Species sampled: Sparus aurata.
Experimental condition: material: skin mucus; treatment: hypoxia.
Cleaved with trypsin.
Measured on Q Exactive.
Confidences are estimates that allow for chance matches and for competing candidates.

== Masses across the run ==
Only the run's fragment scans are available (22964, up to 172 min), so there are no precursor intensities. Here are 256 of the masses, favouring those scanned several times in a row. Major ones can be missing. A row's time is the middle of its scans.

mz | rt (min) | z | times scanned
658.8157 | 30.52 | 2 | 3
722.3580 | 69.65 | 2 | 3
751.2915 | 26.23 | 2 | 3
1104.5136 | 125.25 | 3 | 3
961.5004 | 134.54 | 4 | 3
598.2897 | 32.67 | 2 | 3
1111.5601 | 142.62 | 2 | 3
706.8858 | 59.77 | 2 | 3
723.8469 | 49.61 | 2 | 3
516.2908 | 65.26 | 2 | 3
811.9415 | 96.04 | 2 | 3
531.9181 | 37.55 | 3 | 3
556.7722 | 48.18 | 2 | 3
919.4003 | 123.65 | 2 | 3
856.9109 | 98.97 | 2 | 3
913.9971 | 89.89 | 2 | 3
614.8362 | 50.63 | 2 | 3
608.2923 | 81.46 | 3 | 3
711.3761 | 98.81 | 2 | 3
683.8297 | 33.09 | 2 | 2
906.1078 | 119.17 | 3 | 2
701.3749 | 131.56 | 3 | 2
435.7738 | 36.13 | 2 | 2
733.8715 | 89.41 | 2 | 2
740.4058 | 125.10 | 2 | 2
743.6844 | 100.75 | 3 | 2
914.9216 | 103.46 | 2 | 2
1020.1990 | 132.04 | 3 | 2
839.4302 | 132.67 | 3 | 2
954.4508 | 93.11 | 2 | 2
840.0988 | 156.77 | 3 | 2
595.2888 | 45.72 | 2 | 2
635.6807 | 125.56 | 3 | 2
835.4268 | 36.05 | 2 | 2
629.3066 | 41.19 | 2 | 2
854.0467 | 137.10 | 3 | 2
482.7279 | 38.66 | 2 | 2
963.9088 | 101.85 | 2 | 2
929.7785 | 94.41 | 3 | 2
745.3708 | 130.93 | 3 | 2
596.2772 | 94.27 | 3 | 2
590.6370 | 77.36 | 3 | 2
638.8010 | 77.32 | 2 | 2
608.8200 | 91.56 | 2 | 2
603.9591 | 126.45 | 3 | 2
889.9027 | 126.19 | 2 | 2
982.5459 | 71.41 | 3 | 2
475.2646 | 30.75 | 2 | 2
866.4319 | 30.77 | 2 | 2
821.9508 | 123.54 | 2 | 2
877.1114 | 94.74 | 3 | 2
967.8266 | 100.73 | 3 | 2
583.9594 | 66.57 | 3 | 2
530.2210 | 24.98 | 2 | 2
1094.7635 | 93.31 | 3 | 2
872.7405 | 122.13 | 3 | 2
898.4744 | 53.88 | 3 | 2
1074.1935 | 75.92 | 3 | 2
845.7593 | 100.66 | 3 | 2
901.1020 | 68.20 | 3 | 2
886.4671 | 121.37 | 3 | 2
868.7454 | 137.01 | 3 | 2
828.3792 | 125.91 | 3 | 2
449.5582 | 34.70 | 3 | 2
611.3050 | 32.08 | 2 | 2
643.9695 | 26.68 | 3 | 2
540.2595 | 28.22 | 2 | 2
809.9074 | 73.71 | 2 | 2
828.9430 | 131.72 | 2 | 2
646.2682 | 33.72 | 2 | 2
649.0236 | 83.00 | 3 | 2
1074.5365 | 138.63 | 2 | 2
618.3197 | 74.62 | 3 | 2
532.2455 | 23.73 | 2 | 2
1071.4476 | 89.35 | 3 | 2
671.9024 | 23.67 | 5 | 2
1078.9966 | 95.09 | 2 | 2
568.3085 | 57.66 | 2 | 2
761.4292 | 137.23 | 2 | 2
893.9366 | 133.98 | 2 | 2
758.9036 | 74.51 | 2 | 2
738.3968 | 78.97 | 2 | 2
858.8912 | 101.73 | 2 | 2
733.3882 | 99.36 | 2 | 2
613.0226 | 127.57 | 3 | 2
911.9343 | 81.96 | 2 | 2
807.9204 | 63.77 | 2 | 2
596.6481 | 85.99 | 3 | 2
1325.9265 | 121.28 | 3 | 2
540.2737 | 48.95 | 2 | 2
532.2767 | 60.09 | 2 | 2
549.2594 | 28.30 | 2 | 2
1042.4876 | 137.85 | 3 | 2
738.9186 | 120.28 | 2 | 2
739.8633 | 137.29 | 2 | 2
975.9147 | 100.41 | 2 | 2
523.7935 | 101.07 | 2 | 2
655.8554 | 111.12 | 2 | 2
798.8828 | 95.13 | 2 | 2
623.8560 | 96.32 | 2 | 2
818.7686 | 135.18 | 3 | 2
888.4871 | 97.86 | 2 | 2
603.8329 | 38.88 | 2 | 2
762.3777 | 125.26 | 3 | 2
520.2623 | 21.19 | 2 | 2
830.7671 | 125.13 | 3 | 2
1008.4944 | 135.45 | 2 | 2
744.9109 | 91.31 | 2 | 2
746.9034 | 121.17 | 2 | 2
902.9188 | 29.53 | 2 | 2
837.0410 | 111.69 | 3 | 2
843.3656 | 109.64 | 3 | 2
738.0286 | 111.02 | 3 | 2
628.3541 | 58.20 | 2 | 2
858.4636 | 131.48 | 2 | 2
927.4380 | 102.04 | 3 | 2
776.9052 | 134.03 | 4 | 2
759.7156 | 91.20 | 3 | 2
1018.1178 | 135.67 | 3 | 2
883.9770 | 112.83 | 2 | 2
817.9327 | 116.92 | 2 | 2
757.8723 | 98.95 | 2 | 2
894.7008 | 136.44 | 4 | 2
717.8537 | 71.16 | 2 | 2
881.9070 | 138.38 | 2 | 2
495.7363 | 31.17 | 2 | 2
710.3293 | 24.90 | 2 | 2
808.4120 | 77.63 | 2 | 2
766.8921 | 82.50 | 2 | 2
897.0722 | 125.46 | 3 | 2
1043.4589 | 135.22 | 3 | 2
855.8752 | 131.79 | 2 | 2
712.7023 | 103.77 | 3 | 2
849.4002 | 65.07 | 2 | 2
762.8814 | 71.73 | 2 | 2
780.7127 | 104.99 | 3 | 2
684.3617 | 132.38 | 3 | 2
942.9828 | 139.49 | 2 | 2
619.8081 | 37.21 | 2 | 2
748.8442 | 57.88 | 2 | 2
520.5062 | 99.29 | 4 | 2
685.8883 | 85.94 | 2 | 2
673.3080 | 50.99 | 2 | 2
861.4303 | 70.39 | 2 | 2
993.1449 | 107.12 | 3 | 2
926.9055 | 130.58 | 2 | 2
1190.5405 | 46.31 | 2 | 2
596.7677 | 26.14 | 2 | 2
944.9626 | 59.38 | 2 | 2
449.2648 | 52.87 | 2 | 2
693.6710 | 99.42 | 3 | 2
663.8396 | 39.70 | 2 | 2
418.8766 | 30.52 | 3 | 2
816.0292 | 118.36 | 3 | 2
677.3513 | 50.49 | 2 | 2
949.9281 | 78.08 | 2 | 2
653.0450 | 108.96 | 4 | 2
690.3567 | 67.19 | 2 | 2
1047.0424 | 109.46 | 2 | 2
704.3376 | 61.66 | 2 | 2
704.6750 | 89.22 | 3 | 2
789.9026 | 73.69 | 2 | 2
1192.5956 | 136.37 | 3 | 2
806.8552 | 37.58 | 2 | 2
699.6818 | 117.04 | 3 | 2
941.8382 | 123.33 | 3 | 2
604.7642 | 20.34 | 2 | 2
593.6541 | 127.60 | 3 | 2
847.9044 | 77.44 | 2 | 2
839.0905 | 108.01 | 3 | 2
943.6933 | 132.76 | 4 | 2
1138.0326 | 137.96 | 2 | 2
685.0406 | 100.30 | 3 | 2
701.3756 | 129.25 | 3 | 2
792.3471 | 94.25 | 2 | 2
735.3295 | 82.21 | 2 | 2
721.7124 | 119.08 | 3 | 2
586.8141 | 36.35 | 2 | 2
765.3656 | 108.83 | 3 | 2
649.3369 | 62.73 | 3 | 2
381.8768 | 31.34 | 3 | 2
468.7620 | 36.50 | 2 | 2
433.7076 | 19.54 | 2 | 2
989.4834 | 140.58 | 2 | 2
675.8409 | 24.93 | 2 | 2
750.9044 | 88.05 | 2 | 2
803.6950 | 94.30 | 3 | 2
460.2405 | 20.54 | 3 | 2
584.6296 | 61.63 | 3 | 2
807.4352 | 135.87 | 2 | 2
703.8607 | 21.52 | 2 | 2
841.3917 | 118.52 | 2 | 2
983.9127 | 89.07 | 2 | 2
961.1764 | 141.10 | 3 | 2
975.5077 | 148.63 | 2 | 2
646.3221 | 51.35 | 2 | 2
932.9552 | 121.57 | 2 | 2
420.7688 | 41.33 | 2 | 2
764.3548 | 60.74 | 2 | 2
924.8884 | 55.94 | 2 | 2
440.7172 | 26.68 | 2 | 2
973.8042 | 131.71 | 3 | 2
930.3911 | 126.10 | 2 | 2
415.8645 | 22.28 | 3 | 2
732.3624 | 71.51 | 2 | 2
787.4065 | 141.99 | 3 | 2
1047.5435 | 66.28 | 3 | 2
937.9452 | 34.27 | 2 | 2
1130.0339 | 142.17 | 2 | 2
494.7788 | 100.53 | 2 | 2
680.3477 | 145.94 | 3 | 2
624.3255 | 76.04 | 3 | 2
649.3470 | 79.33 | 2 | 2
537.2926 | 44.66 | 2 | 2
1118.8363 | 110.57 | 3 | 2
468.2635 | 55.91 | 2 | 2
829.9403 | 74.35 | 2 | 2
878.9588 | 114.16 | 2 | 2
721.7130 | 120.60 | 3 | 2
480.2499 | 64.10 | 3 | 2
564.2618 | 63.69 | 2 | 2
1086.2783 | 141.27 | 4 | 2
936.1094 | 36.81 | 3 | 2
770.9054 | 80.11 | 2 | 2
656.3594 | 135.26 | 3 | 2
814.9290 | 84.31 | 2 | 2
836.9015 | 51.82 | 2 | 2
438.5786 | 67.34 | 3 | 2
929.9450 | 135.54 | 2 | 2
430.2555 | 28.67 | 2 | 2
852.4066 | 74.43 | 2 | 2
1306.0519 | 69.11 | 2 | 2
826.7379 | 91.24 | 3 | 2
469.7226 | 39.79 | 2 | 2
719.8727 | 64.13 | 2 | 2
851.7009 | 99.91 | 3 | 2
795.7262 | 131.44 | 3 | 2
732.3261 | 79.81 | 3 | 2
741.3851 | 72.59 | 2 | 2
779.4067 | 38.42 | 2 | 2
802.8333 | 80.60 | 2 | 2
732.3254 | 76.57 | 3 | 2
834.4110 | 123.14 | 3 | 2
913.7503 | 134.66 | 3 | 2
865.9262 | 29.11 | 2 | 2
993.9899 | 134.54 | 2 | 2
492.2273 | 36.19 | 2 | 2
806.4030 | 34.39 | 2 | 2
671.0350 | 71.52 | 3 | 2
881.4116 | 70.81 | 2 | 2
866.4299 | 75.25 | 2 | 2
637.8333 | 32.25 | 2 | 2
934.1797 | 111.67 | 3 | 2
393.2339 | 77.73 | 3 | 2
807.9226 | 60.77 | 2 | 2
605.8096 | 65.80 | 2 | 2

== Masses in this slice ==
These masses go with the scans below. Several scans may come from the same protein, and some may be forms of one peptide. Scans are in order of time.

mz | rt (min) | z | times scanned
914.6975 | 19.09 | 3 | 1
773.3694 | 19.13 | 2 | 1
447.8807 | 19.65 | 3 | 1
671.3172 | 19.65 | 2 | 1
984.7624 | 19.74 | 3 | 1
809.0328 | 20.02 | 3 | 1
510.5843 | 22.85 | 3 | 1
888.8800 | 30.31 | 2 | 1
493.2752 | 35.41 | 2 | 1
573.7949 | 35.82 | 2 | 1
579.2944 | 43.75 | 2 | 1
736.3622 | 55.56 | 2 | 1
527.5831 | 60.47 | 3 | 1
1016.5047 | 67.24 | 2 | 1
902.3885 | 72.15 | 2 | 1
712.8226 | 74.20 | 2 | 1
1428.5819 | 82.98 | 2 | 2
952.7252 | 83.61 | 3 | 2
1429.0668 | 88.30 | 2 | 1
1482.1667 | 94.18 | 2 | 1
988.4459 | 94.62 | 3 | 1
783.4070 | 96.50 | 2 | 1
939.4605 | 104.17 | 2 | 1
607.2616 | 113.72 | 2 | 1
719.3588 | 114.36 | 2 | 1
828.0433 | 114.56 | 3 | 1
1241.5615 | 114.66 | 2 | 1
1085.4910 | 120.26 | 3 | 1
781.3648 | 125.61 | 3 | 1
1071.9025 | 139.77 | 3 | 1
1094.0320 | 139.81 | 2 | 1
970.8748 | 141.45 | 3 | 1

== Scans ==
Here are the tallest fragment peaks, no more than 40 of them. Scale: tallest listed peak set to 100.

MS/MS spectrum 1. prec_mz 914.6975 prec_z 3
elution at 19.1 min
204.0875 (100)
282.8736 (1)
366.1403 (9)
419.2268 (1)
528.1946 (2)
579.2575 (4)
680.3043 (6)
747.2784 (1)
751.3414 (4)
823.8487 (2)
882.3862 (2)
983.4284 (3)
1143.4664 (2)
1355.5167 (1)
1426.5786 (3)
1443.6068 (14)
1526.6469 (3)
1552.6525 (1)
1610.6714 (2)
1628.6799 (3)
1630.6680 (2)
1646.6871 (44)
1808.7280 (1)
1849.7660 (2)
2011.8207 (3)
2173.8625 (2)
Peak identities: 419.2268 y4 | 579.2575 y5 +C(cam) | 680.3043 y6 +T | 751.3414 y7 +A | 882.3862 y8 +M | 983.4284 y9 +T | 1143.4664 y10 +C(cam) | 747.2784 b7-NH3 | 204.0875 HexNAc | 366.1403 HexHexNAc | 528.1946 Hex2HexNAc | 823.8487 Y1²⁺ | 1443.6068 Y0 | 1646.6871 Y1 | 1849.7660 Y2 | 2011.8207 Y3 | 2173.8625 Y4
Potential peptides: {"VSN(HexNAc4Hex3)C(cam)TMATC(cam)TNGK": "90%"}
Source protein: Uncharacterized protein (A0A671UBK6)

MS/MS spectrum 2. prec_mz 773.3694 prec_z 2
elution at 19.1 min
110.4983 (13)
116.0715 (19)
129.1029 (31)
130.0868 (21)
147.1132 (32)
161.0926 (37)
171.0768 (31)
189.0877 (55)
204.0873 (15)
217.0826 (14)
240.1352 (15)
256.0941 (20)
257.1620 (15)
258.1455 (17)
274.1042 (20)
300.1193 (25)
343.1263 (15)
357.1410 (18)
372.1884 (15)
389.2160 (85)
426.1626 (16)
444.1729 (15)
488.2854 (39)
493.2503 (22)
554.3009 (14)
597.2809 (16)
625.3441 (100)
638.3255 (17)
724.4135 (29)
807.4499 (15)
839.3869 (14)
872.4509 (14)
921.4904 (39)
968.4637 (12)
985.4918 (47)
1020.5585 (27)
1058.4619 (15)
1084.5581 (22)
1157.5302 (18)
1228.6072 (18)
Peak identities: 147.1132 y1 +K | 389.2160 y3 +NQ | 488.2854 y4 +V | 625.3441 y5 +H | 724.4135 y6 +V | 985.4918 y8 +NM(ox) | 493.2503 y8²⁺ | 1084.5581 y9 +V | 1228.6072 y11 +GS | 189.0877 b2 +TS | 1058.4619 b10 | 1157.5302 b11 +V | 129.1029 y1-H2O | 130.0868 y1-NH3 | 257.1620 y2-H2O | 258.1455 y2-NH3 | 372.1884 y3-NH3 | 807.4499 y7-CH4SO | 921.4904 y8-CH4SO | 968.4637 y8-NH3 | 1020.5585 y9-CH4SO | 171.0768 b2-H2O | 300.1193 b3-H2O | 357.1410 b4-H2O | 444.1729 b5-H2O | 161.0926 a2 | 217.0826 internal SE | 256.0941 internal SEG-H2O | 274.1042 internal SEG
Potential peptides: {"TSEGSVNM(ox)VHVNQK": "99%"}
Source protein: Uncharacterized protein (A0A671UBK6)

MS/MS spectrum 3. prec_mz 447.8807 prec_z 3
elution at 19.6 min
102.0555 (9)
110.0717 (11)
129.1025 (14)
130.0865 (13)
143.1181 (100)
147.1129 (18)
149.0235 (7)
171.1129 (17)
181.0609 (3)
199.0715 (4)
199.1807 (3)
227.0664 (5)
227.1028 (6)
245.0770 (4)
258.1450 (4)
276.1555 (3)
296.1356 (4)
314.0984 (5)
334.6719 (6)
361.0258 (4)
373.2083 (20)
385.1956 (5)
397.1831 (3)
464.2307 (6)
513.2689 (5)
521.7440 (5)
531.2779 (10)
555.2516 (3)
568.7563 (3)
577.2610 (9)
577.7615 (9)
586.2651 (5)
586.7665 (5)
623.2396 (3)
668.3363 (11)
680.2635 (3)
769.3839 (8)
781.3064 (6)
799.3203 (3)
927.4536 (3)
Peak identities: 147.1129 y1 +K | 276.1555 y2 +E | 373.2083 y3 +P | 531.2779 y5 +GT | 668.3363 y6 +H | 334.6719 y6²⁺ | 769.3839 y7 +T | 385.1956 y7²⁺ | 927.4536 y9 +SA | 464.2307 y9²⁺ | 521.7440 y10²⁺ +D | 586.2651 y11²⁺ +E | 171.1129 b2 +GL | 129.1025 y1-H2O | 130.0865 y1-NH3 | 258.1450 y2-H2O | 513.2689 y5-H2O | 577.2610 y11-H2O²⁺ | 143.1181 a2 | 227.0664 internal ED-H2O | 227.1028 internal PE | 245.0770 internal ED | 296.1356 internal THG | 397.1831 internal SATH | 102.0555 imm. E | 110.0717 imm. H | 577.7615 y11-H2O²⁺+i | 586.7665 y11²⁺+i
Potential peptides: {"GLEDSATHGTPEK": "99%"}
Source protein: Death associated protein 1b (DAPL1, A0A671YTY3)

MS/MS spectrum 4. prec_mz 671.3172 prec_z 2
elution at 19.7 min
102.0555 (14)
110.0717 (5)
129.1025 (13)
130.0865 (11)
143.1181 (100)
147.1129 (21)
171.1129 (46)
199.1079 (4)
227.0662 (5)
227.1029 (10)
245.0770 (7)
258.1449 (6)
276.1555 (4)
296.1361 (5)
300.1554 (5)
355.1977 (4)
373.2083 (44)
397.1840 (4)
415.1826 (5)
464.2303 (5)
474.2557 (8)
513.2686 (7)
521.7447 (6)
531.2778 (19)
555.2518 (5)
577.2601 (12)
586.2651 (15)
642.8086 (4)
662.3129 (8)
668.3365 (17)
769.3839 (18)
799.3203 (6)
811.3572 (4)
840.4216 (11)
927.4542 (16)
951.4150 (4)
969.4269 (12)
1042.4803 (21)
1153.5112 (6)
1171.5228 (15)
The same neutral mass as scan 3, at another charge and at about the same time. Recurring here: scan 3's y3, y5, y6, y7, y9, y9²⁺, y10²⁺ and y11²⁺.
Peak identities: 147.1129 y1 +K | 276.1555 y2 +E | 373.2083 y3 +P | 474.2557 y4 +T | 531.2778 y5 +G | 668.3365 y6 +H | 769.3839 y7 +T | 840.4216 y8 +A | 927.4542 y9 +S | 464.2303 y9²⁺ | 1042.4803 y10 +D | 521.7447 y10²⁺ | 1171.5228 y11 +E | 586.2651 y11²⁺ | 642.8086 y12²⁺ +L | 171.1129 b2 +GL | 300.1554 b3 +E | 415.1826 b4 +D | 811.3572 b8 | 969.4269 b10 +GT | 129.1025 y1-H2O | 130.0865 y1-NH3 | 258.1449 y2-H2O | 355.1977 y3-H2O | 513.2686 y5-H2O | 1153.5112 y11-H2O | 577.2601 y11-H2O²⁺ | 951.4150 b10-H2O | 143.1181 a2 | 662.3129 precursor-H2O²⁺ | 199.1079 internal TP | 227.0662 internal ED-H2O | 227.1029 internal PE | 245.0770 internal ED | 296.1361 internal THG | 397.1840 internal SATH | 102.0555 imm. E | 110.0717 imm. H
Potential peptides: {"GLEDSATHGTPEK": "99%"}
Source protein: Death associated protein 1b (DAPL1, A0A671YTY3)

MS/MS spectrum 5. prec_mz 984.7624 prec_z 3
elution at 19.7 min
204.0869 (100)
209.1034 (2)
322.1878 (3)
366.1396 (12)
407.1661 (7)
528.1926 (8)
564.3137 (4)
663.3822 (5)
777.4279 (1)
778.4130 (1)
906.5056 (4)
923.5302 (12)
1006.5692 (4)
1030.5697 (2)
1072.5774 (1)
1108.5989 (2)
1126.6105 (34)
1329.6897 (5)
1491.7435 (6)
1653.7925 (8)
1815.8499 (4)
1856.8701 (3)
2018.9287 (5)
Peak identities: 209.1034 b2 +AH | 322.1878 b3 +I | 564.3137 b5 +IE | 663.3822 b6 +V | 777.4279 b7 +N | 204.0869 HexNAc | 366.1396 HexHexNAc | 528.1926 Hex2HexNAc | 923.5302 Y0 | 1126.6105 Y1 | 1329.6897 Y2 | 1491.7435 Y3 | 1653.7925 Y4 | 1815.8499 Y5
Potential peptides: {"AHIIEVN(HexNAc6Hex5)K": "90%"}
Source protein: Uncharacterized protein (A0A671UBK6)

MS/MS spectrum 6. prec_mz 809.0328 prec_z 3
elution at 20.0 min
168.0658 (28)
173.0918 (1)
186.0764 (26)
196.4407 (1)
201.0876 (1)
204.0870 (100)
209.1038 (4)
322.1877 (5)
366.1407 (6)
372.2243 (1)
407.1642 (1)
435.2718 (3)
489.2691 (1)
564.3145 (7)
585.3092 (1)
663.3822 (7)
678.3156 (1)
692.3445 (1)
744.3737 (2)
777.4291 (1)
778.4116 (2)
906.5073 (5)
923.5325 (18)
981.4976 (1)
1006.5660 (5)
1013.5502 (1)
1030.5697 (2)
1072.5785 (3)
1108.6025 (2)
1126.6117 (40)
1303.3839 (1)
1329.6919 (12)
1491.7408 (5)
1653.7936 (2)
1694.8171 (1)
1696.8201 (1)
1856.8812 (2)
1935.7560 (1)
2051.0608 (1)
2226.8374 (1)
Peak identities: 489.2691 y4 | 209.1038 b2 +AH | 322.1877 b3 +I | 435.2718 b4 +I | 564.3145 b5 +E | 663.3822 b6 +V | 777.4291 b7 +N | 168.0658 HexNAc-2H2O | 186.0764 HexNAc-H2O | 204.0870 HexNAc | 366.1407 HexHexNAc | 923.5325 Y0 | 1126.6117 Y1 | 1329.6919 Y2 | 1491.7408 Y3 | 1653.7936 Y4
Potential peptides: {"AHIIEVN(HexNAc5Hex3)K": "90%"}
Source protein: Uncharacterized protein (A0A671UBK6)

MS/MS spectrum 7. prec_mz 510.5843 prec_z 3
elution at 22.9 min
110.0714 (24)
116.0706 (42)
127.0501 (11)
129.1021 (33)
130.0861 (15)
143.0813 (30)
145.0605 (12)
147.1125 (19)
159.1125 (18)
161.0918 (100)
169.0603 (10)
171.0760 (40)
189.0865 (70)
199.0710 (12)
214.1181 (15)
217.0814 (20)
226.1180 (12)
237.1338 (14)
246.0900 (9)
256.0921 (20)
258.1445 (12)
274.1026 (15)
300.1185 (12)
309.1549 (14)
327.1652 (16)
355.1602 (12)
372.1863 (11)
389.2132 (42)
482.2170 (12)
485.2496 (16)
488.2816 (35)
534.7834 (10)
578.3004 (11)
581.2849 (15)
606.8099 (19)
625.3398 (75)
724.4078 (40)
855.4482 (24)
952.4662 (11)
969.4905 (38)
Relative to scan 2, this peptide measures about 15.99 Da lighter. The peaks in common include scan 2's b2, y1, y3, y4, y5 and y6. Moved by the same mass, divided by the ion's charge: scan 2's y8 to 969.4905, y8²⁺ to 485.2496.
Peak identities: 147.1125 y1 +K | 389.2132 y3 +NQ | 488.2816 y4 +V | 625.3398 y5 +H | 724.4078 y6 +V | 855.4482 y7 +M | 969.4905 y8 +N | 485.2496 y8²⁺ | 534.7834 y9²⁺ +V | 578.3004 y10²⁺ +S | 606.8099 y11²⁺ +G | 189.0865 b2 +TS | 129.1021 y1-H2O | 130.0861 y1-NH3 | 258.1445 y2-NH3 | 372.1863 y3-NH3 | 952.4662 y8-NH3 | 171.0760 b2-H2O | 300.1185 b3-H2O | 161.0918 a2 | 127.0501 internal GS-H2O | 145.0605 internal GS | 199.0710 internal SE-H2O | 214.1181 internal VN | 217.0814 internal SE | 237.1338 internal VH | 246.0900 internal NM | 256.0921 internal SEG-H2O | 274.1026 internal SEG | 482.2170 internal NMVH | 110.0714 imm. H
Potential peptides: {"TSEGSVNMVHVNQK": "99%"}
Source protein: Uncharacterized protein (A0A671UBK6)

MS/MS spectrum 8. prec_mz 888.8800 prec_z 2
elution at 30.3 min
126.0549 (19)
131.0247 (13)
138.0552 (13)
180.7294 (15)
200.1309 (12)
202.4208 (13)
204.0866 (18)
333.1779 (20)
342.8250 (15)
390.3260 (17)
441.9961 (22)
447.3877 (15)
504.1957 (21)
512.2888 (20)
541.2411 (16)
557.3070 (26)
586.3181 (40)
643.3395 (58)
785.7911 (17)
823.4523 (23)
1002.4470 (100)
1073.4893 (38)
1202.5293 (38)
Peak identities: 1002.4470 y8 | 1073.4893 y9 +A | 1202.5293 y10 +E | 504.1957 b5
Potential peptides: {"(ac)-STTDGAEAPEQNEETR": "90%"}
Source protein: Uncharacterized protein (myo9b, A0A671YW49)

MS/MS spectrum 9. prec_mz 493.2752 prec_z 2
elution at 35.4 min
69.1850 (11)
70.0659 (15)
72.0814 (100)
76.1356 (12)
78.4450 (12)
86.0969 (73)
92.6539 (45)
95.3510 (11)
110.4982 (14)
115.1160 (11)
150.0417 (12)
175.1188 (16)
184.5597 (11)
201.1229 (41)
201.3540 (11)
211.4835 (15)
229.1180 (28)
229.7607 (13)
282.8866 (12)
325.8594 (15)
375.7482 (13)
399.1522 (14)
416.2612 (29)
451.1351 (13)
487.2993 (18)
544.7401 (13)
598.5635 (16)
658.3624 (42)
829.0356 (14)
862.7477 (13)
Peak identities: 175.1188 y1 +R | 416.2612 y4 +AAV | 487.2993 y5 +A | 658.3624 y7 +GN | 229.1180 b2 +LD | 201.1229 a2 | 72.0814 imm. V | 86.0969 imm. L/I
Potential peptides: {"LDVGNAAAVR": "99%"}
Source protein: Serpin peptidase inhibitor, clade A (alpha-1 antiproteinase, antitrypsin), member 1 (SERPINA4, A0A671VHN9)

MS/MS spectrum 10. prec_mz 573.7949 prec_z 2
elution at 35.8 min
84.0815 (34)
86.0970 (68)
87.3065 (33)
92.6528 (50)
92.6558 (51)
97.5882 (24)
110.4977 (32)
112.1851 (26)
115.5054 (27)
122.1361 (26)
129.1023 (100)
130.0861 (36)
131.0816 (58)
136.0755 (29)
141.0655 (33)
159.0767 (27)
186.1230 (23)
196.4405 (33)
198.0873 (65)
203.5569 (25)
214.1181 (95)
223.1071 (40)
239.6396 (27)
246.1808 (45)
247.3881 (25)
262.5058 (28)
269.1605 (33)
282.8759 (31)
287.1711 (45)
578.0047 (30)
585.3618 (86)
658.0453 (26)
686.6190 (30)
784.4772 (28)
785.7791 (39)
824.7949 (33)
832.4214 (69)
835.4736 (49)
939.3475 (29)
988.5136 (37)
Peak identities: 246.1808 y2 +VK | 585.3618 y5 +PIE | 832.4214 y7 +SC(cam) | 988.5136 y9 +GV | 159.0767 b2 +GT | 129.1023 y1-H2O | 130.0861 y1-NH3 | 141.0655 b2-H2O | 198.0873 b3-H2O | 131.0816 a2 | 84.0815 imm. K-NH3 | 86.0970 imm. L/I
Potential peptides: {"GTGVSC(cam)PIEVK": "90%"}
Source protein: Mitochondrial peptide methionine sulfoxide reductase (msraa, A0A671UEN8)

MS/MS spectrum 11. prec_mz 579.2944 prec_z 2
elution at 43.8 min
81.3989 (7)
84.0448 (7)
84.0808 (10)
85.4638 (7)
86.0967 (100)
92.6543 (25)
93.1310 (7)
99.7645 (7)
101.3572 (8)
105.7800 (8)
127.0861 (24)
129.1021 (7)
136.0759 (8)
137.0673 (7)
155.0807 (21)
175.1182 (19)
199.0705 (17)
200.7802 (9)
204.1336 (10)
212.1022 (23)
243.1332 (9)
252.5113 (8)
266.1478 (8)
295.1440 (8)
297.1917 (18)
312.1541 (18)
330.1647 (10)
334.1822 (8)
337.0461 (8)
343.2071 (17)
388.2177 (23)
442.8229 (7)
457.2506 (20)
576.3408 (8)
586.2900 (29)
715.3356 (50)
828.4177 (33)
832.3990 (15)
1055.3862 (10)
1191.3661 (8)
Peak identities: 175.1182 y1 +R | 343.2071 y3 +PA | 457.2506 y4 +N | 586.2900 y5 +E | 715.3356 y6 +E | 828.4177 y7 +L | 330.1647 b3 +ESI | 199.0705 b2-H2O | 312.1541 b3-H2O | 212.1022 internal NP | 243.1332 internal LE | 84.0448 imm. E-H2O | 86.0967 imm. L/I
Potential peptides: {"ESILEENPAR": "99%"}
Source protein: Caspase-1 (casp1, A8E0J8)

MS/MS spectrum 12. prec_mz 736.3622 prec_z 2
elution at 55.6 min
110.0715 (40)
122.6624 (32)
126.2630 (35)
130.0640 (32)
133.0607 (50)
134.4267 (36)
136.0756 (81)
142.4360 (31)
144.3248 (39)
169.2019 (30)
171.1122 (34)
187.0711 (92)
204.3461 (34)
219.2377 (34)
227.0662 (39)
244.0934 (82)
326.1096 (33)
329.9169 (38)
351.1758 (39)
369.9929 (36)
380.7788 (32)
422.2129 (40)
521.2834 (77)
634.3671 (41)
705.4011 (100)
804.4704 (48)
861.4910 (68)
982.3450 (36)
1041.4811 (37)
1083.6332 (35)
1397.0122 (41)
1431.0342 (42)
Peak identities: 133.0607 y1 +N | 351.1758 b3 +VNH | 422.2129 b4 +A | 521.2834 b5 +V | 634.3671 b6 +L | 705.4011 b7 +A | 804.4704 b8 +V | 861.4910 b9 +G | 244.0934 y2-H2O | 171.1122 internal AV | 187.0711 internal GE | 110.0715 imm. H | 136.0756 imm. Y
Potential peptides: {"VNHAVLAVGYGEEN": "99%"}
Source protein: Pro-cathepsin H (CTSH, A0A671XI91)

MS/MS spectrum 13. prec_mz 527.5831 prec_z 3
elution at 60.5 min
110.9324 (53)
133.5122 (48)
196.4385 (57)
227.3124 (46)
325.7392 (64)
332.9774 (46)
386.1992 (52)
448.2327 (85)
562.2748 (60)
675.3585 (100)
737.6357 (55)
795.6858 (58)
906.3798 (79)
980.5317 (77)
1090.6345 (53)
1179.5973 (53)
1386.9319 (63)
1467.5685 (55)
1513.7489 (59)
Peak identities: 448.2327 y3 +C(cam)IR | 562.2748 y4 +N | 675.3585 y5 +L | 906.3798 b8
Potential peptides: {"RMTMADAELNC(cam)IR": "90%"}
Source protein: Galactose-specific lectin nattectin-like (LOC115584950, A0A671U3V0)

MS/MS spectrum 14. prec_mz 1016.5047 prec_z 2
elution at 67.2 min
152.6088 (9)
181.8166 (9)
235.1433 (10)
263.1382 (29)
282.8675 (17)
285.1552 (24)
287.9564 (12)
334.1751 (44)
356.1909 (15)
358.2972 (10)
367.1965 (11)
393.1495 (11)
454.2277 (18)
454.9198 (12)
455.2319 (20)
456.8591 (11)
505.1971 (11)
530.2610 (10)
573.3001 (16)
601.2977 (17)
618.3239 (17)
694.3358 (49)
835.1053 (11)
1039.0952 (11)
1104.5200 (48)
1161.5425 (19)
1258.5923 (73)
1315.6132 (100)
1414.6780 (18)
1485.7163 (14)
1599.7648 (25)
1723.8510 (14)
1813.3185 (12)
Peak identities: 367.1965 y3 +GYK | 694.3358 y6 +PTE | 1104.5200 y10 | 1161.5425 y11 +G | 1258.5923 y12 +P | 1315.6132 y13 +G | 1414.6780 y14 +V | 1485.7163 y15 +A | 1599.7648 y16 +N | 263.1382 b2 +VY | 334.1751 b3 +A | 618.3239 b6 +VNA | 530.2610 b5-NH3 | 601.2977 b6-NH3 | 235.1433 a2 | 285.1552 internal AVN | 356.1909 internal AVNA
Potential peptides: {"VYAVNAVGPGPPSEPTEGYK": "99%"}
Source protein: Neural cell adhesion molecule L1-like protein (LOC115585484, A0A671VY04)

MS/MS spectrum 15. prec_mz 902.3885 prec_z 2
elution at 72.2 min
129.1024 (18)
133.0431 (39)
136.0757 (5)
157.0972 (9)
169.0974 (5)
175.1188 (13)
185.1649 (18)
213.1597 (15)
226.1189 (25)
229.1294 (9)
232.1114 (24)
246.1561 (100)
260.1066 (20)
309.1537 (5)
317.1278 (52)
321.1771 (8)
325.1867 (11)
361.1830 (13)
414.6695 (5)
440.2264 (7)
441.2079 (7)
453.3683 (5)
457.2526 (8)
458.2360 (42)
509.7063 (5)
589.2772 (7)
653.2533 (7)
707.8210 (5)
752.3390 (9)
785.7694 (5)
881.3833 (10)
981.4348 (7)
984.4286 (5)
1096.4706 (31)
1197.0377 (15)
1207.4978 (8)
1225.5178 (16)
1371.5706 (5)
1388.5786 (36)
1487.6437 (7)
Peak identities: 175.1188 y1 +R | 246.1561 y2 +A | 361.1830 y3 +N(deam) | 458.2360 y4 +P | 589.2772 y5 +M | 752.3390 y6 +Y | 881.3833 y7 +E | 1096.4706 y9 +NT | 1225.5178 y10 +E | 1388.5786 y11 +Y | 1487.6437 y12 +V | 157.0972 b2 +GV | 317.1278 b3 +C(cam) | 229.1294 y2-NH3 | 440.2264 y4-H2O | 441.2079 y4-NH3 | 1207.4978 y10-H2O | 129.1024 a2 | 232.1114 internal VC(cam)-CO | 260.1066 internal VC(cam) | 133.0431 imm. C(cam) | 136.0757 imm. Y
Potential peptides: {"GVC(cam)VYENTEYMPN(deam)AR": "99%"}
Source protein: Uncharacterized protein (A0A671UBK6)

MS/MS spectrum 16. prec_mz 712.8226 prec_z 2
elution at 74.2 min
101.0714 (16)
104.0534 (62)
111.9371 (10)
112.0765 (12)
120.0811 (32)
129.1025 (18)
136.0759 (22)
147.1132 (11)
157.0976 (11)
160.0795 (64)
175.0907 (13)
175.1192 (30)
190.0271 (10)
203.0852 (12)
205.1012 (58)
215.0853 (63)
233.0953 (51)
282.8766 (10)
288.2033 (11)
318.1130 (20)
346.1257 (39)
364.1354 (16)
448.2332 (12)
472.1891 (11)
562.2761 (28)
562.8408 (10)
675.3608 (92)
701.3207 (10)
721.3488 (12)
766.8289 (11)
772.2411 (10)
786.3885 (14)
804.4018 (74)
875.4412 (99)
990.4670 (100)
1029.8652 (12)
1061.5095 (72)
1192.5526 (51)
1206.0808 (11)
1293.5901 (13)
Against scan 13, the neutral mass is about 156.10 Da lighter. The peaks in common include scan 13's y3, y4 and y5.
Peak identities: 175.1192 y1 +R | 288.2033 y2 +I | 448.2332 y3 +C(cam) | 562.2761 y4 +N | 675.3608 y5 +L | 804.4018 y6 +E | 875.4412 y7 +A | 990.4670 y8 +D | 1061.5095 y9 +A | 1192.5526 y10 +M | 1293.5901 y11 +T | 233.0953 b2 +MT | 364.1354 b3 +M | 786.3885 y6-H2O | 215.0853 b2-H2O | 346.1257 b3-H2O | 205.1012 a2 | 175.0907 internal MA-CO | 203.0852 internal MA | 318.1130 internal MAD | 104.0534 imm. M
Potential peptides: {"MTMADAELNC(cam)IR": "99%"}
Source protein: Galactose-specific lectin nattectin-like (LOC115584950, A0A671U3V0)

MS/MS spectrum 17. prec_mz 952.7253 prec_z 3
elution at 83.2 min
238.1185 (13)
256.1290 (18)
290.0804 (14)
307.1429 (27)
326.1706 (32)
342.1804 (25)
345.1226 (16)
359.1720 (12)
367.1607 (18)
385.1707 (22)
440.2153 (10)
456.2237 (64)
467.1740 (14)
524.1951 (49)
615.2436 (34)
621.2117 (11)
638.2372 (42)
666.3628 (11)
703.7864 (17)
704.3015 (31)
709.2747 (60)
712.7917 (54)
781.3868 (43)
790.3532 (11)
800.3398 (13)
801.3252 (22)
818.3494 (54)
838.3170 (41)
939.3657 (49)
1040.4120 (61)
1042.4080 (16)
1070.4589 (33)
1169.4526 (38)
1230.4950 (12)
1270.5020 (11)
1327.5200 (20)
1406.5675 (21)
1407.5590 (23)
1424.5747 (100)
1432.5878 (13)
Peak identities: 307.1429 y2 +C(cam)K | 467.1740 y3 +C(cam) | 524.1951 y4 +G | 638.2372 y5 +N | 709.2747 y6 +A | 838.3170 y7 +E | 939.3657 y8 +T | 1040.4120 y9 +T | 1169.4526 y10 +E | 1270.5020 y11 +T | 1327.5200 y12 +G | 1424.5747 y13 +P | 712.7917 y13²⁺ | 704.3015 b6 | 818.3494 b7 +N | 1432.5878 b12 | 621.2117 y5-NH3 | 1406.5675 y13-H2O | 1407.5590 y13-NH3 | 703.7864 y13-H2O²⁺ | 345.1226 b3-H2O | 800.3398 b7-H2O | 801.3252 b7-NH3 | 790.3532 a7 | 238.1185 internal PGT-H2O | 256.1290 internal PGT | 290.0804 internal C(cam)E | 326.1706 internal PLD | 342.1804 internal PPF | 359.1720 internal PFN | 385.1707 internal EPGT | 440.2153 internal NPLD | 456.2237 internal PPFN | 615.2436 internal PLDC(cam)E | 666.3628 internal PPFNPL
Potential peptides: {"TTC(cam)PPFNPLDC(cam)EPGTETTEANGC(cam)C(cam)K": "99%"}
Source protein: Uncharacterized protein (A0A671UBK6)

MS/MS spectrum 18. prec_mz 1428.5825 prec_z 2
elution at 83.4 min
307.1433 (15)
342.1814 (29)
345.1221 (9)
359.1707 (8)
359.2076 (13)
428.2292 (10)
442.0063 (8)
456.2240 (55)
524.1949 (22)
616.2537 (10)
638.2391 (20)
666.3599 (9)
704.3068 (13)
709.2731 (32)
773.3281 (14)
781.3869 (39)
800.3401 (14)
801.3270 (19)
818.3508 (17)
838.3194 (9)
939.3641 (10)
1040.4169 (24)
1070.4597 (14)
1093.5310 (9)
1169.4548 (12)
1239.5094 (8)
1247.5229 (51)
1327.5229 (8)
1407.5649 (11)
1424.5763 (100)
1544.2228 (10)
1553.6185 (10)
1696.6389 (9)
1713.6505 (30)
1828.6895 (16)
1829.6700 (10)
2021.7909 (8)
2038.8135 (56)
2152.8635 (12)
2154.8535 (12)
Same neutral mass as scan 17, at another charge and at about the same time. Recurring here: that scan's y5, y6, y7, y8, y9, y10, y12 and y13.
Peak identities: 307.1433 y2 +C(cam)K | 524.1949 y4 +GC(cam) | 638.2391 y5 +N | 709.2731 y6 +A | 838.3194 y7 +E | 939.3641 y8 +T | 1040.4169 y9 +T | 1169.4548 y10 +E | 1327.5229 y12 +GT | 1424.5763 y13 +P | 1553.6185 y14 +E | 1713.6505 y15 +C(cam) | 1828.6895 y16 +D | 2038.8135 y18 +PL | 2152.8635 y19 +N | 1247.5229 y22²⁺ +PPF | 704.3068 b6 | 818.3508 b7 +N | 2021.7909 y18-NH3 | 345.1221 b3-H2O | 800.3401 b7-H2O | 801.3270 b7-NH3 | 342.1814 internal PPF | 359.1707 internal PFN | 456.2240 internal PPFN | 666.3599 internal PPFNPL
Potential peptides: {"TTC(cam)PPFNPLDC(cam)EPGTETTEANGC(cam)C(cam)K": "99%"}
Source protein: Uncharacterized protein (A0A671UBK6)

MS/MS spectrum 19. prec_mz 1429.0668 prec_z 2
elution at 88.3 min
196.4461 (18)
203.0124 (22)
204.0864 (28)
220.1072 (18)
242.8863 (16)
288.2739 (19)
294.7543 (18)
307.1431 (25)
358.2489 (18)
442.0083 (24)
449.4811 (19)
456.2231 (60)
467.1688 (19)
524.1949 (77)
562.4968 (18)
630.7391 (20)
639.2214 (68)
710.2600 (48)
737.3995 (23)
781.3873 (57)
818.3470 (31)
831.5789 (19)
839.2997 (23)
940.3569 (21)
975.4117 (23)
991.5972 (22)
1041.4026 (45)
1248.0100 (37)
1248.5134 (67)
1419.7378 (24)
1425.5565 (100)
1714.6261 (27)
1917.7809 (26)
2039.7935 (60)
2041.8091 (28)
Compared with scan 17, the neutral mass is about 0.96 Da heavier. Shared peaks include scan 17's b7, y2, y3 and y4. Moved by the same mass: scan 17's y7 to 839.2997, y13 to 1425.5565.
Peak identities: 307.1431 y2 +C(cam)K | 467.1688 y3 +C(cam) | 524.1949 y4 +G | 639.2214 y5 +N(deam) | 710.2600 y6 +A | 839.2997 y7 +E | 940.3569 y8 +T | 1041.4026 y9 +T | 1425.5565 y13 | 1714.6261 y15 +C(cam)E | 2039.7935 y18 +PLD | 1248.0100 y22²⁺ | 818.3470 b7 | 1917.7809 b17 | 456.2231 internal PPFN | 1248.5134 y22²⁺+i
Potential peptides: {"TTC(cam)PPFNPLDC(cam)EPGTETTEAN(deam)GC(cam)C(cam)K": "90%"}
Source protein: Uncharacterized protein (A0A671UBK6)

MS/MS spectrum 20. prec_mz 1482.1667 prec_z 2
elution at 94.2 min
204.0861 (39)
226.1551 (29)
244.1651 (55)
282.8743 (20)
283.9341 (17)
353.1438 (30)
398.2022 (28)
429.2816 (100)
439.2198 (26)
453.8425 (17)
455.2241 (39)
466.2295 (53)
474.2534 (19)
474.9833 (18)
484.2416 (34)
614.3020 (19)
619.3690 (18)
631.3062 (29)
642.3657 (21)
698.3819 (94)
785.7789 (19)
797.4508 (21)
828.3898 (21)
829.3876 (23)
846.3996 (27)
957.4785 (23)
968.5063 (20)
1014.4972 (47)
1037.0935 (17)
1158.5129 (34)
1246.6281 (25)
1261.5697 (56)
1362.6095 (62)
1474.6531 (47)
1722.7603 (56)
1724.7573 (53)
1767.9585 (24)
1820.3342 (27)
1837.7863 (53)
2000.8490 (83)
Peak identities: 244.1651 y2 +PK | 429.2816 y4 +GK | 698.3819 y7 +GPD | 797.4508 y8 +V | 957.4785 y9 +C(cam) | 1014.4972 y10 +G | 1261.5697 y12 +SC(cam) | 1362.6095 y13 +T | 1722.7603 y16 +TC(cam)V | 1837.7863 y17 +D | 2000.8490 y18 +Y | 226.1551 y2-H2O | 484.2416 b5-H2O | 631.3062 b6-H2O | 846.3996 b8-H2O | 398.2022 internal PDGK
Potential peptides: {"EGTTLFNTVYDTC(cam)VTSC(cam)GC(cam)VGPDGKPK": "90%"}
Source protein: Uncharacterized protein (A0A671UBK6)

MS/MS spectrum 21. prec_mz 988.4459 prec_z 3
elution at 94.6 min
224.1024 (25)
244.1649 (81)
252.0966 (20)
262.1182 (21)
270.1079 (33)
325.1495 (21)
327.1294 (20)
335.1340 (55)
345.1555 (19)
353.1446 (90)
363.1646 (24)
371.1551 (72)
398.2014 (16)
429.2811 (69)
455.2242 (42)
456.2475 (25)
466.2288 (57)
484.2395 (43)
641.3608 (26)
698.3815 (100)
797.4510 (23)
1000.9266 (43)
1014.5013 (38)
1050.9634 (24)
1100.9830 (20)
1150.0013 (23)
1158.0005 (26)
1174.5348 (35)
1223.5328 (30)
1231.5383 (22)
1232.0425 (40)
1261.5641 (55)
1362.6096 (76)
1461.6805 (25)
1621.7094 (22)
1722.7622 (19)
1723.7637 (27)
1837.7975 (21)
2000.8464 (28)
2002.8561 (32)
The same neutral mass as scan 20, in a different charge state and at about the same time. Shared peaks include scan 20's y7, y8, y10, y12, y13, y16, y17 and y18.
Peak identities: 244.1649 y2 +PK | 429.2811 y4 +GK | 641.3608 y6 +PD | 698.3815 y7 +G | 797.4510 y8 +V | 1014.5013 y10 +GC(cam) | 1174.5348 y11 +C(cam) | 1261.5641 y12 +S | 1362.6096 y13 +T | 1461.6805 y14 +V | 1621.7094 y15 +C(cam) | 1722.7622 y16 +T | 1837.7975 y17 +D | 2000.8464 y18 +Y | 1000.9266 y18²⁺ | 1100.9830 y20²⁺ +TV | 1158.0005 y21²⁺ +N | 1231.5383 y22²⁺ +F | 270.1079 b3-H2O | 371.1551 b4-H2O | 484.2395 b5-H2O | 262.1182 internal FN | 327.1294 internal GPDG | 345.1555 internal FNT-H2O | 363.1646 internal FNT | 398.2014 internal PDGK | 1232.0425 y22²⁺+i | 1723.7637 y16+i
Potential peptides: {"EGTTLFNTVYDTC(cam)VTSC(cam)GC(cam)VGPDGKPK": "99%"}
Source protein: Uncharacterized protein (A0A671UBK6)

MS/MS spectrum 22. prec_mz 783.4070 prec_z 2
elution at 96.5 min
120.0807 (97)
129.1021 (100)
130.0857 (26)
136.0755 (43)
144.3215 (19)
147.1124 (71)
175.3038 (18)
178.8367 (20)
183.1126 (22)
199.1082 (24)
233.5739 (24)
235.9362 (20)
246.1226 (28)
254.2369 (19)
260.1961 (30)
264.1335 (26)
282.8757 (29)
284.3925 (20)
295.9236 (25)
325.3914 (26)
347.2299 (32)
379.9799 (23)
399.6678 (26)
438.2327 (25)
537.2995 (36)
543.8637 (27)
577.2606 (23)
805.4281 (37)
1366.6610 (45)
Peak identities: 147.1124 y1 +K | 260.1961 y2 +I | 347.2299 y3 +S | 805.4281 y7 | 1366.6610 y12 | 577.2606 b5 | 129.1021 y1-H2O | 130.0857 y1-NH3 | 183.1126 b2-NH3 | 120.0807 imm. F
Potential peptides: {"KAFDDAITELDSIK": "90%"}
Source protein: 14-3-3 domain-containing protein (ywhaz, A0A671TNW1)

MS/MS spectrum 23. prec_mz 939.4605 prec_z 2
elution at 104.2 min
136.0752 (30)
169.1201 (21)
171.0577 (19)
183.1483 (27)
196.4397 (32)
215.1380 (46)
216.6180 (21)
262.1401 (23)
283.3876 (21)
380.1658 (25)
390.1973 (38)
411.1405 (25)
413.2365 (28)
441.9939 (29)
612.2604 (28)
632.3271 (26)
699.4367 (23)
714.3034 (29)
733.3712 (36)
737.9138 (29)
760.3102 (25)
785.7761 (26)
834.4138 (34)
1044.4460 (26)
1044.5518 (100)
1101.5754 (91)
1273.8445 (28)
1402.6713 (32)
Peak identities: 262.1401 y2 +DK | 390.1973 y4 +AG | 632.3271 y6 +EI | 733.3712 y7 +T | 834.4138 y8 +T | 1044.5518 y10 +PI | 1101.5754 y11 +G | 1402.6713 y14-NH3 | 612.2604 b6-H2O | 760.3102 b7-NH3 | 215.1380 a2 | 413.2365 internal PITT
Potential peptides: {"ELTDNGFGPITTEIAGDK": "90%"}
Source protein: Mitochondrial peptide methionine sulfoxide reductase (msraa, A0A671UEN8)

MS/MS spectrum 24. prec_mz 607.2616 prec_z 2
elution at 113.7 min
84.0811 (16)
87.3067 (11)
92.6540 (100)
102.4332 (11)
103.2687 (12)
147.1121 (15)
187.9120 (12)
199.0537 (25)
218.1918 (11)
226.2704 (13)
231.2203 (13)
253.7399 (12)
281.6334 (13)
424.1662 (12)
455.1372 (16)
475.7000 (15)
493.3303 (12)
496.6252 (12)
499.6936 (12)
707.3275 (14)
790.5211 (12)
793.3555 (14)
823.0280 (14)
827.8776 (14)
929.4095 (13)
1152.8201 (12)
Peak identities: nothing assigned
Potential peptides: not identified

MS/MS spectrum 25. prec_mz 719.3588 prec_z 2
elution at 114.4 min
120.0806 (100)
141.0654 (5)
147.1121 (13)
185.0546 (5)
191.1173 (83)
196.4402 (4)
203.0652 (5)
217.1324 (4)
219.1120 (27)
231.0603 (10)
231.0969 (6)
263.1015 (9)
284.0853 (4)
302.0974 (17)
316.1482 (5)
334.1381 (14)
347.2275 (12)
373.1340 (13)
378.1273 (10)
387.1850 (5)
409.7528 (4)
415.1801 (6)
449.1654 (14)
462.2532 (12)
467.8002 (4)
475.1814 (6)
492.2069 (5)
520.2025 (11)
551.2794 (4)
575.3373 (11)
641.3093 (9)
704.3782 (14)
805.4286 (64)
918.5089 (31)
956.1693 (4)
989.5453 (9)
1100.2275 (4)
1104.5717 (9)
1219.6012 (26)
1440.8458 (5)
Compared with scan 22, the neutral mass is about 128.10 Da lighter. Shared peaks include that scan's y1, y3 and y7. Moved by the same mass: that scan's b5 to 449.1654 (b4 here).
Peak identities: 147.1121 y1 +K | 347.2275 y3 +SI | 462.2532 y4 +D | 575.3373 y5 +L | 704.3782 y6 +E | 805.4286 y7 +T | 918.5089 y8 +I | 989.5453 y9 +A | 1104.5717 y10 +D | 1219.6012 y11 +D | 219.1120 b2 +AF | 334.1381 b3 +D | 449.1654 b4 +D | 520.2025 b5 +A | 191.1173 a2 | 492.2069 a5 | 185.0546 internal DS-H2O | 203.0652 internal DS | 231.0603 internal DD | 231.0969 internal TE | 263.1015 internal FD | 302.0974 internal DDA | 316.1482 internal LDS | 378.1273 internal FDD | 415.1801 internal DDAI | 120.0806 imm. F
Potential peptides: {"AFDDAITELDSIK": "99%"}
Source protein: 14-3-3 domain-containing protein (ywhaz, A0A671TNW1)

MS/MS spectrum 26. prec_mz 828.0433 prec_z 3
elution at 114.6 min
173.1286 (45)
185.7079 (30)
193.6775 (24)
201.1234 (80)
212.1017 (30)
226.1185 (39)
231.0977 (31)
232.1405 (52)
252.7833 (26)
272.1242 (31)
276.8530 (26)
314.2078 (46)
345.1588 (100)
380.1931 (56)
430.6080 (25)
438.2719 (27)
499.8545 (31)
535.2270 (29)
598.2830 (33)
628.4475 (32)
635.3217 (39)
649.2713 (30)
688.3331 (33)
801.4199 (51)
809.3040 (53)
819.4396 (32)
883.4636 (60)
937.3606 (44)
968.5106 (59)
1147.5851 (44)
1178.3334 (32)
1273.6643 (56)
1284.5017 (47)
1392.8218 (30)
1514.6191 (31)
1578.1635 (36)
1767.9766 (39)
Peak identities: 232.1405 y2 +GR | 535.2270 y5 +GMD | 649.2713 y6 +N | 809.3040 y7 +C(cam) | 937.3606 y8 +Q | 1284.5017 y11 +AEF | 345.1588 b3 +C(cam)AL | 688.3331 b6 +ITE | 801.4199 b7 +I | 226.1185 internal PAG
Potential peptides: {"C(cam)ALITEIPAGATAEFQC(cam)NGMDGR": "90%"}
Source protein: F-lectin (A0A190KRF1)

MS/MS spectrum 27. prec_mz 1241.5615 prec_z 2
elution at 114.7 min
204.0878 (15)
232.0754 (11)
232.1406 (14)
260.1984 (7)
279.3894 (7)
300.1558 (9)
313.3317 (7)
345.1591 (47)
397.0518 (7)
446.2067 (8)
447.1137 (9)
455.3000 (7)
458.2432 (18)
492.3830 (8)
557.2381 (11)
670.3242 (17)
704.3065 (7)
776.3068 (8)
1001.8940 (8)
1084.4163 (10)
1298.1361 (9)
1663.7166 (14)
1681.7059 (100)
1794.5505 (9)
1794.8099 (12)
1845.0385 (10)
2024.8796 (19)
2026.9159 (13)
Peak identities: 232.1406 y2 +GR | 1681.7059 y16 | 2024.8796 y19 +TEI | 232.0754 b2 +C(cam)A | 345.1591 b3 +L | 458.2432 b4 +I | 670.3242 b6-H2O
Potential peptides: {"C(cam)ALITEIPAGATAEFQC(cam)NGMDGR": "90%"}
Source protein: F-lectin (A0A190KRF1)

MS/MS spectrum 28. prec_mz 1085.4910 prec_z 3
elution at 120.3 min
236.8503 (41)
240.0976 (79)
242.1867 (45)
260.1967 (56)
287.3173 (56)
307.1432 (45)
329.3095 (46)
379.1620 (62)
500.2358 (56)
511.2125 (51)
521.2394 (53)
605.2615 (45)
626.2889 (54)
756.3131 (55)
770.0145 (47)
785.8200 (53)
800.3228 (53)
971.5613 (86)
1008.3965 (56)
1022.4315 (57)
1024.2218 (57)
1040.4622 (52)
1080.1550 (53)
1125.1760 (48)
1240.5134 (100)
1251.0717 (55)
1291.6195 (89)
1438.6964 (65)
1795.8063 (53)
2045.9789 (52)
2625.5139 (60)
Peak identities: 260.1967 y2 +LK | 971.5613 y8 | 1291.6195 y10 +C(cam)C(cam) | 1438.6964 y11 +F | 756.3131 b6 | 1008.3965 b8 +HD | 1240.5134 b20²⁺ | 242.1867 y2-H2O
Potential peptides: {"(ac)-AEQQQEHDIDLDQSHFC(cam)C(cam)PVC(cam)LELLK": "90%"}
Source protein: Tripartite motif-containing protein 16-like (LOC115589545, A0A671UN41)

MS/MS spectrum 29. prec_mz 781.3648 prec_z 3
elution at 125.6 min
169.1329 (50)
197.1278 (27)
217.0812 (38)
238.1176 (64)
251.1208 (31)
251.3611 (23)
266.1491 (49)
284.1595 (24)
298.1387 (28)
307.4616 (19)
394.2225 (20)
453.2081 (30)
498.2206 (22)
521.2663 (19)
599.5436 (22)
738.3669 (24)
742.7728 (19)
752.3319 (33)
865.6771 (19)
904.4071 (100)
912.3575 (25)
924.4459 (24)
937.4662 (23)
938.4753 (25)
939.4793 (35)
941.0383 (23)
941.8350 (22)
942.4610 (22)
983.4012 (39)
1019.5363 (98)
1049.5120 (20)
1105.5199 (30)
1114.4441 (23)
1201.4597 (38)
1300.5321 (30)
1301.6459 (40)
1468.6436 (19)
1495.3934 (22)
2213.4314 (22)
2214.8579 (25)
Peak identities: 521.2663 y5 | 752.3319 y7 +C(cam)A | 912.3575 y8 +C(cam) | 983.4012 y9 +A | 1114.4441 y10 +M | 1201.4597 y11 +S | 1300.5321 y12 +V
Potential peptides: {"SALDSLPSSAIVSMAC(cam)C(cam)ATGSTR": "90%"}
Source protein: Glycogen debranching enzyme (AGL, A0A671UFB2)

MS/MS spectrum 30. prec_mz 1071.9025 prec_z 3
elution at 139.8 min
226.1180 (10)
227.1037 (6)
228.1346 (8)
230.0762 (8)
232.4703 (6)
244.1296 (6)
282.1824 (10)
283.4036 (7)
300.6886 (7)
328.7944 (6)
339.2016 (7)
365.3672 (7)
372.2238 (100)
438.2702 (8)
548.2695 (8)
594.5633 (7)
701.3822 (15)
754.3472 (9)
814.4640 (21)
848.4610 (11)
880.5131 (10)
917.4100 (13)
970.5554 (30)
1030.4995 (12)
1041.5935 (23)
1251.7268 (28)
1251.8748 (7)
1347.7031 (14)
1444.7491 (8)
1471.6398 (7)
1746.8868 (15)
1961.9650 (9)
Peak identities: 372.2238 y4 | 701.3822 y7 +SEI | 814.4640 y8 +I | 970.5554 y10 +GV | 1041.5935 y11 +A | 1251.7268 y13 +PL | 228.1346 b2 +IN | 848.4610 b8 | 1347.7031 b13 | 1746.8868 b17 | 1961.9650 b19 +TN | 226.1180 internal PAG | 230.0762 internal DN | 282.1824 internal PLA | 339.2016 internal PLAG | 438.2702 internal PLAGV
Potential peptides: {"INGAEIHIGNSLQDNGITNPLAGVISEIPAGK isolated at M+1": "85%"}
Source protein: a variant or close relative of F-lectin (A0A190KRF1)

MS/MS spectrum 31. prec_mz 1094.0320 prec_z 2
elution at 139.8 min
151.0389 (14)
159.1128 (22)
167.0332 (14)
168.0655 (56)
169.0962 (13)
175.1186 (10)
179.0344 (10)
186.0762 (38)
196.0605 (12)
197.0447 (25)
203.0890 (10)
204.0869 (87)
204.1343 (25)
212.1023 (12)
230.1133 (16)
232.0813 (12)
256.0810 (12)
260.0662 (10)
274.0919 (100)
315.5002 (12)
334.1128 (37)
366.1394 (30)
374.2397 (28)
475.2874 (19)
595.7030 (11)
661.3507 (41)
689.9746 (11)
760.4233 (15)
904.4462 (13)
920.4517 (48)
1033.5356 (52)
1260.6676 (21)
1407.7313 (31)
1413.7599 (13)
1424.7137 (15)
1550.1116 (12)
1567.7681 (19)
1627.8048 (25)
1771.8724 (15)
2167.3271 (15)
Peak identities: 204.1343 y2 +GK | 374.2397 y4 +GI | 475.2874 y5 +T | 661.3507 y7 +GE | 760.4233 y8 +V | 920.4517 y9 +C(cam) | 1033.5356 y10 +L | 1260.6676 y12 +NI | 1407.7313 y13 +F | 1567.7681 y14 +C(cam) | 169.0962 b2-H2O | 159.1128 a2
Potential peptides: {"SVTQGFC(cam)FNILC(cam)VGETGIGK": "99%"}
Source protein: Septin (SEPTIN8, A0A671YAC4)

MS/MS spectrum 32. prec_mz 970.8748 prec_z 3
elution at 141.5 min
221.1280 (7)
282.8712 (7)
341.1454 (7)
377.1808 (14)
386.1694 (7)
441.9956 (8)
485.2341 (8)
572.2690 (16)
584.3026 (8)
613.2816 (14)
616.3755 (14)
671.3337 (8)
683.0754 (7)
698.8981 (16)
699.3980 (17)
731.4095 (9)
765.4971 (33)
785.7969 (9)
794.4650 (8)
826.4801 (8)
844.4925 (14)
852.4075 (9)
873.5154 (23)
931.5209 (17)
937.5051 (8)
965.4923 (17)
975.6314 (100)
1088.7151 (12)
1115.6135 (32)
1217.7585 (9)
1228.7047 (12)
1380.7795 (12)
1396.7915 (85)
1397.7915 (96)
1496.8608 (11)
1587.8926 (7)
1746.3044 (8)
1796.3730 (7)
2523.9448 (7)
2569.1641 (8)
Peak identities: 616.3755 y5 | 873.5154 y8 +GTV | 1228.7047 y11 +LNQ | 1396.7915 y13 +PA | 698.8981 y13²⁺ | 377.1808 b3 +TFQ | 731.4095 b6 +LQL | 844.4925 b7 +L | 931.5209 b8 +S | 1115.6135 b10 +PS | 826.4801 b7-H2O | 221.1280 a2 | 386.1694 internal PSSN | 485.2341 internal PSSNV | 584.3026 internal PSSNVV | 699.3980 y13²⁺+i | 1397.7915 y13+i
Potential peptides: {"TFQLQLLSPSSNVVPALNQGTVTQVIR": "90%"}
Source protein: AP-1 complex subunit gamma (AP1G1, A0A671XXD9)

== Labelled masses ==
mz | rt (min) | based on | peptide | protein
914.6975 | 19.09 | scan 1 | VSN(HexNAc4Hex3)C(cam)TMATC(cam)TNGK | Uncharacterized protein (A0A671UBK6)
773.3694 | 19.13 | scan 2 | TSEGSVNM(ox)VHVNQK | Uncharacterized protein (A0A671UBK6)
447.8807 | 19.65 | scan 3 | GLEDSATHGTPEK | DAPL1
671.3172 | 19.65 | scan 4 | GLEDSATHGTPEK | DAPL1
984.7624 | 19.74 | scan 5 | AHIIEVN(HexNAc6Hex5)K | Uncharacterized protein (A0A671UBK6)
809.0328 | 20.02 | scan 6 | AHIIEVN(HexNAc5Hex3)K | Uncharacterized protein (A0A671UBK6)
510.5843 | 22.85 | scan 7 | TSEGSVNMVHVNQK | Uncharacterized protein (A0A671UBK6)
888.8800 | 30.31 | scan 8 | (ac)-STTDGAEAPEQNEETR | myo9b
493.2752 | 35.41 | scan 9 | LDVGNAAAVR | SERPINA4
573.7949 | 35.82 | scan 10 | GTGVSC(cam)PIEVK | msraa
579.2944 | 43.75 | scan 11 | ESILEENPAR | casp1
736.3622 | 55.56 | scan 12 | VNHAVLAVGYGEEN | CTSH
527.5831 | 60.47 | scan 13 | RMTMADAELNC(cam)IR | Galactose-specific lectin nattectin-like (A0A671U3V0)
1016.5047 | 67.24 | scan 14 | VYAVNAVGPGPPSEPTEGYK | Neural cell adhesion molecule L1-like protein (A0A671VY04)
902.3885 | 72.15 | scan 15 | GVC(cam)VYENTEYMPN(deam)AR | Uncharacterized protein (A0A671UBK6)
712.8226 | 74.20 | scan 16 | MTMADAELNC(cam)IR | Galactose-specific lectin nattectin-like (A0A671U3V0)
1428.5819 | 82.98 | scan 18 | TTC(cam)PPFNPLDC(cam)EPGTETTEANGC(cam)C(cam)K | Uncharacterized protein (A0A671UBK6)
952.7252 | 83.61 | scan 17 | TTC(cam)PPFNPLDC(cam)EPGTETTEANGC(cam)C(cam)K | Uncharacterized protein (A0A671UBK6)
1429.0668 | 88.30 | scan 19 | TTC(cam)PPFNPLDC(cam)EPGTETTEAN(deam)GC(cam)C(cam)K | Uncharacterized protein (A0A671UBK6)
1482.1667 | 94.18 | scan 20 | EGTTLFNTVYDTC(cam)VTSC(cam)GC(cam)VGPDGKPK | Uncharacterized protein (A0A671UBK6)
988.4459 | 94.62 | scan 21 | EGTTLFNTVYDTC(cam)VTSC(cam)GC(cam)VGPDGKPK | Uncharacterized protein (A0A671UBK6)
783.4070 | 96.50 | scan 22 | KAFDDAITELDSIK | ywhaz
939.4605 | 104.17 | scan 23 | ELTDNGFGPITTEIAGDK | msraa
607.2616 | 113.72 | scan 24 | unlabelled | -
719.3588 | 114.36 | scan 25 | AFDDAITELDSIK | ywhaz
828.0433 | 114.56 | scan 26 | C(cam)ALITEIPAGATAEFQC(cam)NGMDGR | F-lectin (A0A190KRF1)
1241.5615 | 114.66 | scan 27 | C(cam)ALITEIPAGATAEFQC(cam)NGMDGR | F-lectin (A0A190KRF1)
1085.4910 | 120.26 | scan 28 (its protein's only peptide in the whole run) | (ac)-AEQQQEHDIDLDQSHFC(cam)C(cam)PVC(cam)LELLK | Tripartite motif-containing protein 16-like (A0A671UN41) (rests on one peptide)
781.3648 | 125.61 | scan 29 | SALDSLPSSAIVSMAC(cam)C(cam)ATGSTR | AGL
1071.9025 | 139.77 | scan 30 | INGAEIHIGNSLQDNGITNPLAGVISEIPAGK isolated at M+1 | a variant or close relative of F-lectin (A0A190KRF1)
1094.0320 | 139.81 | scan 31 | SVTQGFC(cam)FNILC(cam)VGETGIGK | SEPTIN8
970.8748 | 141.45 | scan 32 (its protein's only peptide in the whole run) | TFQLQLLSPSSNVVPALNQGTVTQVIR | AP1G1 (rests on one peptide)

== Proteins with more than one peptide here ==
- Scans 1, 2, 5, 6, 7, 15, 17, 18, 19, 20 and 21: 6 peptides of Uncharacterized protein (A0A671UBK6). These scans cover residues 87-99, 214-227, 458-484, 577-591, 875-882 and 910-934 of its 1041 residues.
- Scans 10 and 23: 2 peptides of Mitochondrial peptide methionine sulfoxide reductase (msraa, A0A671UEN8). These scans cover residues 180-197 and 222-232 of its 239 residues.
- Scans 13 and 16: 2 peptides of Galactose-specific lectin nattectin-like (LOC115584950, A0A671U3V0). These scans cover residues 51-63 of its 160 residues.
- Scans 22 and 25: 2 peptides of 14-3-3 domain-containing protein (ywhaz, A0A671TNW1). These scans cover residues 195-208 of its 247 residues.
- Scans 26, 27 and 30: 2 peptides of F-lectin (A0A190KRF1) or of its close relatives.